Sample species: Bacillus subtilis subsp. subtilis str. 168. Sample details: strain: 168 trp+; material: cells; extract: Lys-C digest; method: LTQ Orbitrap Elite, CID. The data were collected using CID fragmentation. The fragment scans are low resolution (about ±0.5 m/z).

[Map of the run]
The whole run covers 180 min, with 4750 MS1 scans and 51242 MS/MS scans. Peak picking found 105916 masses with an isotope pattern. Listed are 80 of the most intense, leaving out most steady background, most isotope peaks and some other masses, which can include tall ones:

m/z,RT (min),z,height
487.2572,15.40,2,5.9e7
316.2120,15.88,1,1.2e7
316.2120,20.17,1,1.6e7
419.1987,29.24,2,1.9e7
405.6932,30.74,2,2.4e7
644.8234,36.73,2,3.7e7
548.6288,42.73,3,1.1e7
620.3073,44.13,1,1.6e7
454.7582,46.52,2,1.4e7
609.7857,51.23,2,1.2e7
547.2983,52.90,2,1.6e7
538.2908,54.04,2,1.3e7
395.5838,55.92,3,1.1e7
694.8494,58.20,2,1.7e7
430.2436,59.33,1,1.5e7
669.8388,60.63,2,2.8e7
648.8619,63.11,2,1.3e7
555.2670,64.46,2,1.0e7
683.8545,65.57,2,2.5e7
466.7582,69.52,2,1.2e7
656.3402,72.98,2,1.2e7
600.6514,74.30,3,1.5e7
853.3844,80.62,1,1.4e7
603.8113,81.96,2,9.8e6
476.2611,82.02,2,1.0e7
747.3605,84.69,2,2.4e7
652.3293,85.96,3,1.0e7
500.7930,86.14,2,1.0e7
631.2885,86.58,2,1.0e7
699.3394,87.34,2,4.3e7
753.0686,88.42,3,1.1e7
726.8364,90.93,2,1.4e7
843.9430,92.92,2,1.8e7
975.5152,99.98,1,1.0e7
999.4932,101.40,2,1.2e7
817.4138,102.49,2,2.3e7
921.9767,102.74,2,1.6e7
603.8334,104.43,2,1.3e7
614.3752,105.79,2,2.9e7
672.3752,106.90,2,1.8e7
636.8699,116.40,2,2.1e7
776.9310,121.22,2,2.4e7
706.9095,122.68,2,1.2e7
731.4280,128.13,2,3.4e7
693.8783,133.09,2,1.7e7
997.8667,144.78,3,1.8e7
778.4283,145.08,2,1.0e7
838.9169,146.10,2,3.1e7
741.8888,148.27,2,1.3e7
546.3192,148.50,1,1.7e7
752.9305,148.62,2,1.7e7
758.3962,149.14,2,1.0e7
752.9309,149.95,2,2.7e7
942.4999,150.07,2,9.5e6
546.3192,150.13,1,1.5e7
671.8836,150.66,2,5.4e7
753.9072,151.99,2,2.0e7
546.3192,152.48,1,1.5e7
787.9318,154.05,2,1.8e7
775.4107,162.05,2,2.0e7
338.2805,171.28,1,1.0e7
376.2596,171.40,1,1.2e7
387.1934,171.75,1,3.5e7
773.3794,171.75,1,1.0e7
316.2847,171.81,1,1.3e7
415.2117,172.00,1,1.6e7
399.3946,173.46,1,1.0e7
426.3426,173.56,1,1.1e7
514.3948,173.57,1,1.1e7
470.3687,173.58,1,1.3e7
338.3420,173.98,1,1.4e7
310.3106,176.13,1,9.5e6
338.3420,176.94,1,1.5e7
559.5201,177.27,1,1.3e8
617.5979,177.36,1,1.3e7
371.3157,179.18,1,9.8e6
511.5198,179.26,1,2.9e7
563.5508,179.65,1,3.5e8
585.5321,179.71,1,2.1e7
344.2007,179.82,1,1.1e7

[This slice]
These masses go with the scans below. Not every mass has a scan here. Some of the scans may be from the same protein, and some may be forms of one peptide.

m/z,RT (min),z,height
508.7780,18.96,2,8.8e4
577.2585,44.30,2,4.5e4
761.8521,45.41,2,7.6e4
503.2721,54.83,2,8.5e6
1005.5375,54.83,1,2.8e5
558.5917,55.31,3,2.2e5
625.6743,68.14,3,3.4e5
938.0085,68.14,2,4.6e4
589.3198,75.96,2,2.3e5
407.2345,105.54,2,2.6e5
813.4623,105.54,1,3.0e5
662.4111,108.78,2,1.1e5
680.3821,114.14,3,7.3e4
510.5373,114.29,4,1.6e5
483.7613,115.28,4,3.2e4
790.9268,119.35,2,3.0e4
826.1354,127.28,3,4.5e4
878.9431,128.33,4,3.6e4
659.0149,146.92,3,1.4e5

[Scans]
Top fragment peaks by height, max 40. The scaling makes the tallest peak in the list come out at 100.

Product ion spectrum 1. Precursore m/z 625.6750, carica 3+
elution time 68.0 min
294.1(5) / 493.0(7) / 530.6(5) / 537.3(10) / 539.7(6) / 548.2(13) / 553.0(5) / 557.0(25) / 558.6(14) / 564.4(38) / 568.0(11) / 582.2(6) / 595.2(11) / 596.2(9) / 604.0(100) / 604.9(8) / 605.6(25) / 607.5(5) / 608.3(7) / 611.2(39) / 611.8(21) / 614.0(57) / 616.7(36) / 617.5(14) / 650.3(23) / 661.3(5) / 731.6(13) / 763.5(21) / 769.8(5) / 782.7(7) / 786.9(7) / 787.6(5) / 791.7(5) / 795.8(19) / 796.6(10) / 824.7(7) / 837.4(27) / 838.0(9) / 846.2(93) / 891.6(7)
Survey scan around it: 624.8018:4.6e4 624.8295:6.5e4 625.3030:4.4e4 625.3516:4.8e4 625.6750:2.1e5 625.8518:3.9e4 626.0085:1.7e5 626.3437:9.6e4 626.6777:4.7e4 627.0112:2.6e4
Proposed sequence: AITQERK(carb)NQLINEFK, moderate
Protein: Small ribosomal subunit protein uS15 (rpsO, P21473), if the peptide is right
Peak annotations: y_2 294.1; b_8²⁺ 493.0; y_4 537.3; b_9²⁺ 557.0; y_13³⁺ 564.4; y_5 650.3; y_11²⁺ 731.6; y_6 763.5; b_13²⁺ 791.7; y_12²⁺ 795.8; y_13²⁺ 846.2; y_7 891.6

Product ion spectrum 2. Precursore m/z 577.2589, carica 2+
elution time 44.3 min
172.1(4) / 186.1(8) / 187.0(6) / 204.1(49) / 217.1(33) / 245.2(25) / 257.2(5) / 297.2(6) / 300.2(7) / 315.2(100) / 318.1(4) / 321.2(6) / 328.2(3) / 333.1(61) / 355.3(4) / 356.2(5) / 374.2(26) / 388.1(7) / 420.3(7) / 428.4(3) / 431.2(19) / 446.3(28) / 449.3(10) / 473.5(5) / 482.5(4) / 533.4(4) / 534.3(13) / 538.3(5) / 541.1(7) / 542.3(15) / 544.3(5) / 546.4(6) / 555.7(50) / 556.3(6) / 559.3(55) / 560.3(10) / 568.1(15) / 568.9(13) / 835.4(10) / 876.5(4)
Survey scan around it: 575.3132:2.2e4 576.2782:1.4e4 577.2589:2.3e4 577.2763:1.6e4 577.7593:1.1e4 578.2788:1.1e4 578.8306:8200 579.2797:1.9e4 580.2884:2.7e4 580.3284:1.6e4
Proposed sequence: (carb)-FQYQHEMK, low
Protein: tRNA uridine 5-carboxymethylaminomethyl modification enzyme MnmG (mnmG, P25812), if the peptide is right
Peak annotations: b_5²⁺ 374.2; y_4 544.3; parent-H2O²⁺ 568.1; y_6 835.4; b_6 876.5

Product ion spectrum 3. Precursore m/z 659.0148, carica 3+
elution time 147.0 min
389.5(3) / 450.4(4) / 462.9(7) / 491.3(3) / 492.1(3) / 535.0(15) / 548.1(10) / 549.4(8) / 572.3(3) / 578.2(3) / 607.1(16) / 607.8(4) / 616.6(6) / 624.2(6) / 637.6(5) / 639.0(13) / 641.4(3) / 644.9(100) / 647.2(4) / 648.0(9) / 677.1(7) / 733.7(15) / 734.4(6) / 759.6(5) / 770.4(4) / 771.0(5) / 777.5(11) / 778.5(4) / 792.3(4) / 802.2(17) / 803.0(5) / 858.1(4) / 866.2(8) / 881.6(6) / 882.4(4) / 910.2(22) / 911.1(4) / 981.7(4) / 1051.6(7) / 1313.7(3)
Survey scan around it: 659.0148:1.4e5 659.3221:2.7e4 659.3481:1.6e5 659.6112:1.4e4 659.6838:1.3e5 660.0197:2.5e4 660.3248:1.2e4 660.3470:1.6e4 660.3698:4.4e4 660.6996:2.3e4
Proposed sequence: (carb)-LSEHLEELGFDLVRFK, high
Protein: tRNA uridine 5-carboxymethylaminomethyl modification enzyme MnmG (mnmG, P25812)
Peak annotations: y_6²⁺ 389.5; y_3 450.4; y_7²⁺ 462.9; y_8²⁺ 491.3; y_13³⁺ 535.0; y_9²⁺ 548.1; y_4 549.4; y_15³⁺ 607.1; y_11²⁺ 677.1; y_12²⁺ 733.7; y_6-H2O 759.6; y_6 777.5; y_6 M+1 778.5; y_13²⁺ 802.2; b_7 881.6; b_7 M+1 882.4; y_15²⁺ 910.2; y_8 981.7; b_9 1051.6; b_11 1313.7

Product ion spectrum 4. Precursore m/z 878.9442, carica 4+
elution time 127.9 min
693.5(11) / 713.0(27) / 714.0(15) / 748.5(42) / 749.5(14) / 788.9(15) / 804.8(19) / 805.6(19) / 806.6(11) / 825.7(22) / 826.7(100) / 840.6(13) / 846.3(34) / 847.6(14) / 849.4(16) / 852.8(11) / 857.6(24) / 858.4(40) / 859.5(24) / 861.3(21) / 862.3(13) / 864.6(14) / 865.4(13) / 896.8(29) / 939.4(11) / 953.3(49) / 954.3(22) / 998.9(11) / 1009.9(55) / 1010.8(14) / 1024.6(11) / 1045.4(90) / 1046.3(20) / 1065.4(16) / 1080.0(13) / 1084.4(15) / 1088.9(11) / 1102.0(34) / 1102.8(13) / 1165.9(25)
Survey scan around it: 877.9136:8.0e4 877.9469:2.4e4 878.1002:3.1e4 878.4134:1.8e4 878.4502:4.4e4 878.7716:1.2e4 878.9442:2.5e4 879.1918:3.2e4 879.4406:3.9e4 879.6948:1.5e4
Proposed sequence: (carb)-THESDTGSPEVQIAILTDSINNLNEHLRTHK, very low
Protein: Small ribosomal subunit protein uS15 (rpsO, P21473), if the peptide is right
Peak annotations: b_13²⁺ 713.0; b_14²⁺ 748.5; b_15²⁺ 804.8; b_8 858.4; b_8 M+1 859.5; b_16²⁺ 861.3; y_15²⁺ 896.8; y_16²⁺ 953.3; y_17²⁺ 1009.9; y_18²⁺ 1045.4; b_10 1084.4; y_19²⁺ 1102.0; y_20²⁺ 1165.9

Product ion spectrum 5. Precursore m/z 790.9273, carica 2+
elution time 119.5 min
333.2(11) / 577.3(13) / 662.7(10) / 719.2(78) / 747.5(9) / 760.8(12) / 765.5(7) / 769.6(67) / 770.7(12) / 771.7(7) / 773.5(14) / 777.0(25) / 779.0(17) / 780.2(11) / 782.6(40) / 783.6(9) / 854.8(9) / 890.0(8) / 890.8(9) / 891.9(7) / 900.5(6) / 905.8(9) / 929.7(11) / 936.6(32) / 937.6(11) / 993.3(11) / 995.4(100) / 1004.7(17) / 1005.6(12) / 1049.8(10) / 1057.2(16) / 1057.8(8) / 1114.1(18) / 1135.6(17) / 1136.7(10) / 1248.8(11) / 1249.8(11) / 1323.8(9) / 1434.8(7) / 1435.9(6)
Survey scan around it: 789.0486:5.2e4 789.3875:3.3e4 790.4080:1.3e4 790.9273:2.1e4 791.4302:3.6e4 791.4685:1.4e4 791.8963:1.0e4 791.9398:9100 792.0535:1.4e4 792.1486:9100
Proposed sequence: no reliable match

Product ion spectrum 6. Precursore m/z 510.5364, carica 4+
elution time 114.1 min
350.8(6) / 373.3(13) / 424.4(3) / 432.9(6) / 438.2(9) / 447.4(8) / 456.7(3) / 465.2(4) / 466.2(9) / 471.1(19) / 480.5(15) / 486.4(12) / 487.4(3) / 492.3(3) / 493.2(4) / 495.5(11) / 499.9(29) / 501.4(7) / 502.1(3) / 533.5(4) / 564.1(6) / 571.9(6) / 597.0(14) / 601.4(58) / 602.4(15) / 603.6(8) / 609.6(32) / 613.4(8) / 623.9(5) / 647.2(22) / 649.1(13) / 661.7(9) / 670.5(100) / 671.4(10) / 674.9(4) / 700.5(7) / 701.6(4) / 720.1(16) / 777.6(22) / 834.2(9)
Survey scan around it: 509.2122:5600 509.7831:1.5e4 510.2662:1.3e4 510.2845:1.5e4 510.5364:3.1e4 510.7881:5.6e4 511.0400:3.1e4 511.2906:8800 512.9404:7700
Proposed sequence: (carb)-GLIDHKREAEFVDLLIK, low / GLIDHK(carb)REAEFVDLLIK, very low
Protein: Ribose import ATP-binding protein RbsA (rbsA, P36947), if the peptide is right
Peak annotations (first sequence): y_6²⁺ 350.8; y_3 373.3; b_11³⁺ 447.4; y_4 486.4; y_4 M+1 487.4; b_10²⁺ 597.0; y_5 601.4; y_5 M+1 602.4; y_15³⁺ 609.6; y_16³⁺ 647.2; b_11²⁺ 670.5; y_6 700.5; y_6 M+1 701.6; b_12²⁺ 720.1; b_13²⁺ 777.6; b_14²⁺ 834.2

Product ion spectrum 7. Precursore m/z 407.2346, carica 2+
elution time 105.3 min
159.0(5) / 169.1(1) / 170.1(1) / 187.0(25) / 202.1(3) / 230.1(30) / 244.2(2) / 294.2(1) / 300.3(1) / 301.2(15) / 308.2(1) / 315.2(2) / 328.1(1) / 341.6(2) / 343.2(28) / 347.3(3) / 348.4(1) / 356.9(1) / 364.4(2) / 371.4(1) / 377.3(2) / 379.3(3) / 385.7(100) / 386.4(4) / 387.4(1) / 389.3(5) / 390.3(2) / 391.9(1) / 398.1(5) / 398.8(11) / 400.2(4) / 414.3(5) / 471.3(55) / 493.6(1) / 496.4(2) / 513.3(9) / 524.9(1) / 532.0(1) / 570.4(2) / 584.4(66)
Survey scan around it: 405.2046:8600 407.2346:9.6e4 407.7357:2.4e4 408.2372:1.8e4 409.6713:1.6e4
Proposed sequence: (carb)-WIGIGPK, high
Protein: Ribose import ATP-binding protein RbsA (rbsA, P36947)
Peak annotations: immonium W 159.0; a_1 202.1; b_1 230.1; y_2 244.2; y_3 301.2; b_2 343.2; b_3 400.2; y_4 414.3; y_5 471.3; b_4 513.3; b_5 570.4; y_6 584.4

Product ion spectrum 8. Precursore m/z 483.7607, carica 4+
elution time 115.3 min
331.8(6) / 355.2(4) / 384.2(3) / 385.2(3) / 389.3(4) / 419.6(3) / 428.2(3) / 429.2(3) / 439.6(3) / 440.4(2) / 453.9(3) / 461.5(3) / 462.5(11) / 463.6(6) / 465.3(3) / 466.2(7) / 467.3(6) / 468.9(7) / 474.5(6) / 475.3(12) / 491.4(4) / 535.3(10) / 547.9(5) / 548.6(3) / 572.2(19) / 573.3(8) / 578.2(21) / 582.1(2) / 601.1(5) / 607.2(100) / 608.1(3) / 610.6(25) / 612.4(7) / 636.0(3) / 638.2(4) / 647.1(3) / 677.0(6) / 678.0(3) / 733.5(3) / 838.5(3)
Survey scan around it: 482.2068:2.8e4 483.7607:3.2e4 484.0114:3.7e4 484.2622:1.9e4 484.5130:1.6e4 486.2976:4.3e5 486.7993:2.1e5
Relative to scan 3, this peptide measures about 43.01 Da lighter. Shared peaks include that scan's y_8²⁺, y_9²⁺, y_11²⁺, y_13³⁺ and y_15³⁺. Moved by the same mass: scan 3's b_7 to 838.5.
Proposed sequence: LSEHLEELGFDLVRFK, very high
Protein: tRNA uridine 5-carboxymethylaminomethyl modification enzyme MnmG (mnmG, P25812)
Peak annotations: y_8²⁺ 491.4; y_13³⁺ 535.3; y_9²⁺ 547.9; y_14-H2O³⁺ 572.2; b_10²⁺ or y_14³⁺ 578.2; y_15³⁺ 607.2; y_10²⁺ 612.4; b_11²⁺ 636.0; y_11²⁺ 677.0; b_7 838.5

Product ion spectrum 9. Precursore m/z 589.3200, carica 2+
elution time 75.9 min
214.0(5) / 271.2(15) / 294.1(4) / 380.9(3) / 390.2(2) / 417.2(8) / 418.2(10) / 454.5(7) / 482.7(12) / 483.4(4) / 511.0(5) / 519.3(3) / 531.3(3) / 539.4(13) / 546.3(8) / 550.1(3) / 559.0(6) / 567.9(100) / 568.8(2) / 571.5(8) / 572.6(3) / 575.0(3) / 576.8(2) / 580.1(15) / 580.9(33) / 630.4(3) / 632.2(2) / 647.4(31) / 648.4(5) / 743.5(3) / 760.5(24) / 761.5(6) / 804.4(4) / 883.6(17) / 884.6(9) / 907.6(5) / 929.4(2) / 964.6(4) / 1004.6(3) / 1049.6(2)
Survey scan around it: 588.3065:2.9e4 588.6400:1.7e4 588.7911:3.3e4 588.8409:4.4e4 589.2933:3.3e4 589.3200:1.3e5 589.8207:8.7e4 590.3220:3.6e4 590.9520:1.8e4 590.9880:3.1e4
Proposed sequence: (carb)-GLGFITENRK, high
Protein: Ribose import ATP-binding protein RbsA (rbsA, P36947)
Peak annotations: b_3 271.2; y_6²⁺ 380.9; a_4 390.2; y_3 417.2; b_4 418.2; y_7²⁺ 454.5; y_8²⁺ 482.7; b_5 531.3; y_9²⁺ 539.4; y_4 546.3; parent-H2O²⁺ 580.1; y_5-NH3 630.4; y_5 647.4; y_5 M+1 648.4; y_6 760.5; y_7 907.6; y_8 964.6

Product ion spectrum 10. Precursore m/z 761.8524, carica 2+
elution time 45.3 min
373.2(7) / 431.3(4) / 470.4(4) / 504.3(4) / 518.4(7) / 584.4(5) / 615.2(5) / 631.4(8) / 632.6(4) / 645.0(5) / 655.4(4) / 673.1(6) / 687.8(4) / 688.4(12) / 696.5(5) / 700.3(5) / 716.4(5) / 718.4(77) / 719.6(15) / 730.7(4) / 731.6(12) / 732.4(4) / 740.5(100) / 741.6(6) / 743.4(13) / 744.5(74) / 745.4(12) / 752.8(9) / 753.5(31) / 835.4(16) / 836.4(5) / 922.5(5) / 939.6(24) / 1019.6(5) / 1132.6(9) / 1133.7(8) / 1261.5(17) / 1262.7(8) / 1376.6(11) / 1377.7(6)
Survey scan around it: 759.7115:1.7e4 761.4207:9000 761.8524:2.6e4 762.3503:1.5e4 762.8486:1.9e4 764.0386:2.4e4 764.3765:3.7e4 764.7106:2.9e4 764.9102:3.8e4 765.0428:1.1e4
Proposed sequence: (carb)-GTGPRYC(cam)PSIEDK, moderate
Protein: tRNA uridine 5-carboxymethylaminomethyl modification enzyme MnmG (mnmG, P25812), if the peptide is right
Peak annotations: y_3-H2O 373.2; y_4 504.3; y_9²⁺ 584.4; b_11²⁺ 631.4; y_6 688.4; parent-H2O²⁺ 752.8; b_7 835.4; b_7 M+1 836.4; b_9 1019.6; b_10 1132.6; b_10 M+1 1133.7; b_11 1261.5; b_11 M+1 1262.7; b_12 1376.6; b_12 M+1 1377.7

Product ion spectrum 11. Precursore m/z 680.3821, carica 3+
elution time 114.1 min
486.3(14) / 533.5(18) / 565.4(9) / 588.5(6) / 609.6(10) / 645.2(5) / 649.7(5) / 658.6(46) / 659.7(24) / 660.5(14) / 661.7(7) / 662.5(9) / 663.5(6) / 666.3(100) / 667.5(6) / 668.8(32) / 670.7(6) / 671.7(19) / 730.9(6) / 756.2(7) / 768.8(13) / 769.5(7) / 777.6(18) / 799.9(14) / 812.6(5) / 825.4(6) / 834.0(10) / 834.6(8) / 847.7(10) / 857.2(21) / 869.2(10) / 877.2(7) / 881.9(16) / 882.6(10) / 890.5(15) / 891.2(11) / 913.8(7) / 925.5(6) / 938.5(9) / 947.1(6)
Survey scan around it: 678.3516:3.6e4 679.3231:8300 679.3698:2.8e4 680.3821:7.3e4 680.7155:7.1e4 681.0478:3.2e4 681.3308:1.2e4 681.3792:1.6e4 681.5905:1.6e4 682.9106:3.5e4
Proposed sequence: (carb)-GLIDHKREAEFVDLLIK, moderate
Protein: Ribose import ATP-binding protein RbsA (rbsA, P36947), if the peptide is right
Peak annotations: y_4 486.3; y_13³⁺ 533.5; y_15³⁺ 609.6; y_12²⁺ 730.9; b_13²⁺ 777.6; y_13²⁺ 799.9; b_14²⁺ 834.0; y_7 847.7; y_14²⁺ 857.2; b_15²⁺ 890.5; y_15²⁺ 913.8; b_16²⁺ 947.1

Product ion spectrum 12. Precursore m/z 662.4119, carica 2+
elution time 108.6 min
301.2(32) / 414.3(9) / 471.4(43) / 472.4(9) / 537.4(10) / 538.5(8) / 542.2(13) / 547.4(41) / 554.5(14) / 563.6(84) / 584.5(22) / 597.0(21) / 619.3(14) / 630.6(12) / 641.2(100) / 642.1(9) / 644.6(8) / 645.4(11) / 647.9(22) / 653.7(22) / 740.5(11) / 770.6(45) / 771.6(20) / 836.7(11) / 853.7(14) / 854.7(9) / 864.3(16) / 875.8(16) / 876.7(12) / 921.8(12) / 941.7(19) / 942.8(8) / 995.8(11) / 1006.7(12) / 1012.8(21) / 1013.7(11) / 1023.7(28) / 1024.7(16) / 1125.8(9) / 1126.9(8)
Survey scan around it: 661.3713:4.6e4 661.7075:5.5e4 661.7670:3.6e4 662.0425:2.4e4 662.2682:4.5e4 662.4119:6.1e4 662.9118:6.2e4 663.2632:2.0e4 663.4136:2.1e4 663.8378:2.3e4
Against scan 7, the neutral mass is about 510.35 Da heavier. Shared peaks include that scan's y_3, y_4, y_5 and y_6. Moved by the same mass: scan 7's b_1 to 740.5 (b_6 here), b_2 to 853.7 (b_7 here), b_4 to 1023.7 (b_9 here).
Proposed sequence: VVIAK(carb)WIGIGPK, high
Protein: Ribose import ATP-binding protein RbsA (rbsA, P36947)
Peak annotations: y_3 301.2; y_4 414.3; y_5 471.4; y_5 M+1 472.4; b_5-NH3 537.4; b_5 554.5; y_10²⁺ 563.6; y_6 584.5; parent-H2O²⁺ 653.7; b_6 740.5; y_7 770.6; y_7 M+1 771.6; b_7-NH3 836.7; b_7 853.7; b_7 M+1 854.7; y_8 941.7; y_8 M+1 942.8; b_9-NH3 1006.7; y_9 1012.8; y_9 M+1 1013.7; b_9 1023.7; b_9 M+1 1024.7; y_10 1125.8

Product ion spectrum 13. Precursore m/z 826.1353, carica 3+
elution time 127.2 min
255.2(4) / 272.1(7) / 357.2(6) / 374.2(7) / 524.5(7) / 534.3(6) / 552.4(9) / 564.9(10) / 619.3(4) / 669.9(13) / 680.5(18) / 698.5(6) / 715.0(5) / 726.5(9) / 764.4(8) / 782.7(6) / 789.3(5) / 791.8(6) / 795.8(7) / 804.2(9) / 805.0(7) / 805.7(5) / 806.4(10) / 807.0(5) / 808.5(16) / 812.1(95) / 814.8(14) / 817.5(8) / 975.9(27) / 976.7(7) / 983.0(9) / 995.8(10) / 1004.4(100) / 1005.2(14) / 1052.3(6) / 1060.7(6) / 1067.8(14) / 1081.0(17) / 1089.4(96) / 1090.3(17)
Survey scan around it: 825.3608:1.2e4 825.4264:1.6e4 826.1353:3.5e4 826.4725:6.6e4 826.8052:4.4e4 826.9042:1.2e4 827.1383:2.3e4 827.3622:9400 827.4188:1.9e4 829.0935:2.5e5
Proposed sequence: WIGIGPK(carb)VLILDEPTRGVDVGAK, very low
Protein: Ribose import ATP-binding protein RbsA (rbsA, P36947), if the peptide is right
Peak annotations: a_2 272.1; y_4 374.2; y_11²⁺ 564.9; y_19³⁺ or y_13-H2O²⁺ 669.9; y_14-H2O²⁺ or y_21³⁺ 726.5; y_22³⁺ 764.4; y_15²⁺ 791.8; y_18²⁺ 975.9; y_19²⁺ 1004.4; y_20²⁺ 1060.7; y_21²⁺ 1089.4

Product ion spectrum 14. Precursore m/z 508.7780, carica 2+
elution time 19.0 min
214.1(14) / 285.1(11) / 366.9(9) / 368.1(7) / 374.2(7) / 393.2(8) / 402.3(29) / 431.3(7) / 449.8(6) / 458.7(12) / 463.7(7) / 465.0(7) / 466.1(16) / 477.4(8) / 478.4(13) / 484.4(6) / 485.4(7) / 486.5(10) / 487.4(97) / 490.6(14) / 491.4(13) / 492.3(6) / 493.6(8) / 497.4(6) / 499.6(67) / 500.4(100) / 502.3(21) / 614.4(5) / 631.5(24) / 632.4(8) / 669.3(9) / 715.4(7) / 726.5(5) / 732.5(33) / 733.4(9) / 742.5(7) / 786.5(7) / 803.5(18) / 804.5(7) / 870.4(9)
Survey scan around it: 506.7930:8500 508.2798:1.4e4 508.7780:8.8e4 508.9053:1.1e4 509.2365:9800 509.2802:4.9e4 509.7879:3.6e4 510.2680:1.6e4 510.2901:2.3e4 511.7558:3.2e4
Proposed sequence: (carb)-GIATEARQK, high
Protein: tRNA uridine 5-carboxymethylaminomethyl modification enzyme MnmG (mnmG, P25812)
Peak annotations: b_2 214.1; b_3 285.1; y_6²⁺ 366.9; y_7-H2O²⁺ 393.2; y_7²⁺ 402.3; y_3 431.3; y_8-H2O²⁺ 449.8; y_8²⁺ 458.7; y_4-H2O 484.4; y_4-NH3 485.4; parent-H2O²⁺ 499.6; y_4 502.3; y_5-NH3 614.4; y_5 631.5; y_5 M+1 632.4; y_6-NH3 715.4; y_6 732.5; y_6 M+1 733.4; b_7 742.5; y_7-NH3 786.5; y_7 803.5; y_7 M+1 804.5; b_8 870.4

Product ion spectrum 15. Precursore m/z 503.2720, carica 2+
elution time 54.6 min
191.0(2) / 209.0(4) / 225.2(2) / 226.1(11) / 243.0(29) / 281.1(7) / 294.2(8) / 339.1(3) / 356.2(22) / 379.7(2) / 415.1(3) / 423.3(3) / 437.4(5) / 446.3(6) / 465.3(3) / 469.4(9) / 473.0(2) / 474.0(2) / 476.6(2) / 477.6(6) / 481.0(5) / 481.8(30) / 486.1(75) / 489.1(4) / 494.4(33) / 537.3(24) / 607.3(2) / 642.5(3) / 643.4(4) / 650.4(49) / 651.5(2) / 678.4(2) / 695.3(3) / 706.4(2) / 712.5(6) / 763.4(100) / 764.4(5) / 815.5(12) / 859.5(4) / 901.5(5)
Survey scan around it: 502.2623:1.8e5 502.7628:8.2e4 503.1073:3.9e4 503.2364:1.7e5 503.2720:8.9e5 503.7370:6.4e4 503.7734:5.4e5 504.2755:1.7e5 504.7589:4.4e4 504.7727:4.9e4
Proposed sequence: NQLINEFK, very high
Protein: Small ribosomal subunit protein uS15 (rpsO, P21473)
Peak annotations: b_2-H2O 225.2; b_2-NH3 226.1; b_2 243.0; y_2 294.2; b_3-NH3 339.1; b_3 356.2; y_3 423.3; y_7²⁺ 446.3; b_4 469.4; parent-H2O²⁺ 494.4; y_4 537.3; y_5 650.4; y_5 M+1 651.5; b_6-NH3 695.3; y_6 763.4; y_6 M+1 764.4; b_7 859.5

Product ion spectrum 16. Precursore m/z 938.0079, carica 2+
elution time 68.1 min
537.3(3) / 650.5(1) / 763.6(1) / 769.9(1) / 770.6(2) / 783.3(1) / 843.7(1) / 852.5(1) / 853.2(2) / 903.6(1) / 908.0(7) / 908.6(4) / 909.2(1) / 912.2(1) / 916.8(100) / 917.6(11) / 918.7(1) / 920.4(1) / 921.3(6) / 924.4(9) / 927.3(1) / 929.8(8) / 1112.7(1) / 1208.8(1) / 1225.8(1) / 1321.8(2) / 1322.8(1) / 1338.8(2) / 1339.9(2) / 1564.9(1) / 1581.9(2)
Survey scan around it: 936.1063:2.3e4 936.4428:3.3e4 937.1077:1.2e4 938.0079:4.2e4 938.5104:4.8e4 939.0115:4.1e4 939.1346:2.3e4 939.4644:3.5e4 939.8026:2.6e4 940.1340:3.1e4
Proposed sequence: (carb)-AITQERKNQLINEFK, very low / AITQERK(carb)NQLINEFK, very low
Protein: Small ribosomal subunit protein uS15 (rpsO, P21473), if the peptide is right
Peak annotations (first sequence): y_4 537.3; y_5 650.5; y_6 763.6; b_9 1112.7; b_11-NH3 1321.8; b_11-NH3 M+1 1322.8; b_11 1338.8; b_11 M+1 1339.9; b_13 1581.9

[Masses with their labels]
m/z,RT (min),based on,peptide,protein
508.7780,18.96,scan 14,(carb)-GIATEARQK,mnmG
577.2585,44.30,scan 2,(carb)-FQYQHEMK (only a guess),"mnmG, if the peptide is right"
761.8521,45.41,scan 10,(carb)-GTGPRYC(cam)PSIEDK (uncertain),"mnmG, if the peptide is right"
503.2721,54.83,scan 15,NQLINEFK,rpsO
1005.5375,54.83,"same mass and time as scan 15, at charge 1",NQLINEFK,rpsO
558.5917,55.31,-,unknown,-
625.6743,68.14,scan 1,AITQERK(carb)NQLINEFK (uncertain),"rpsO, if the peptide is right"
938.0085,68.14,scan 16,(carb)-AITQERKNQLINEFK (only a guess),"rpsO, if the peptide is right"
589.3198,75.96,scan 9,(carb)-GLGFITENRK,rbsA
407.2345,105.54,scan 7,(carb)-WIGIGPK,rbsA
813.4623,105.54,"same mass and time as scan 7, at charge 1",(carb)-WIGIGPK,rbsA
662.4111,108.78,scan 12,VVIAK(carb)WIGIGPK,rbsA
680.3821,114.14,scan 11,(carb)-GLIDHKREAEFVDLLIK (uncertain),"rbsA, if the peptide is right"
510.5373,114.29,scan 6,(carb)-GLIDHKREAEFVDLLIK (uncertain),"rbsA, if the peptide is right"
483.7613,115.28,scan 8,LSEHLEELGFDLVRFK,mnmG
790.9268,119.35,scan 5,unknown,-
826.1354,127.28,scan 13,WIGIGPK(carb)VLILDEPTRGVDVGAK (only a guess),"rbsA, if the peptide is right"
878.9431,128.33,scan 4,(carb)-THESDTGSPEVQIAILTDSINNLNEHLRTHK (only a guess),"rpsO, if the peptide is right"
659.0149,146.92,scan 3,(carb)-LSEHLEELGFDLVRFK,mnmG

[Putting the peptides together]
- Scans 3, 8 and 14: 2 peptides of tRNA uridine 5-carboxymethylaminomethyl modification enzyme MnmG (mnmG, P25812). These scans cover residues 184-199 and 580-588 of its 628 residues. Scans 2 and 10 may belong here too.
- Scans 7, 9 and 12: 3 peptides of Ribose import ATP-binding protein RbsA (rbsA, P36947). These scans cover residues 327-336 and 402-413 of its 493 residues. Scans 6, 11 and 13 may belong here too.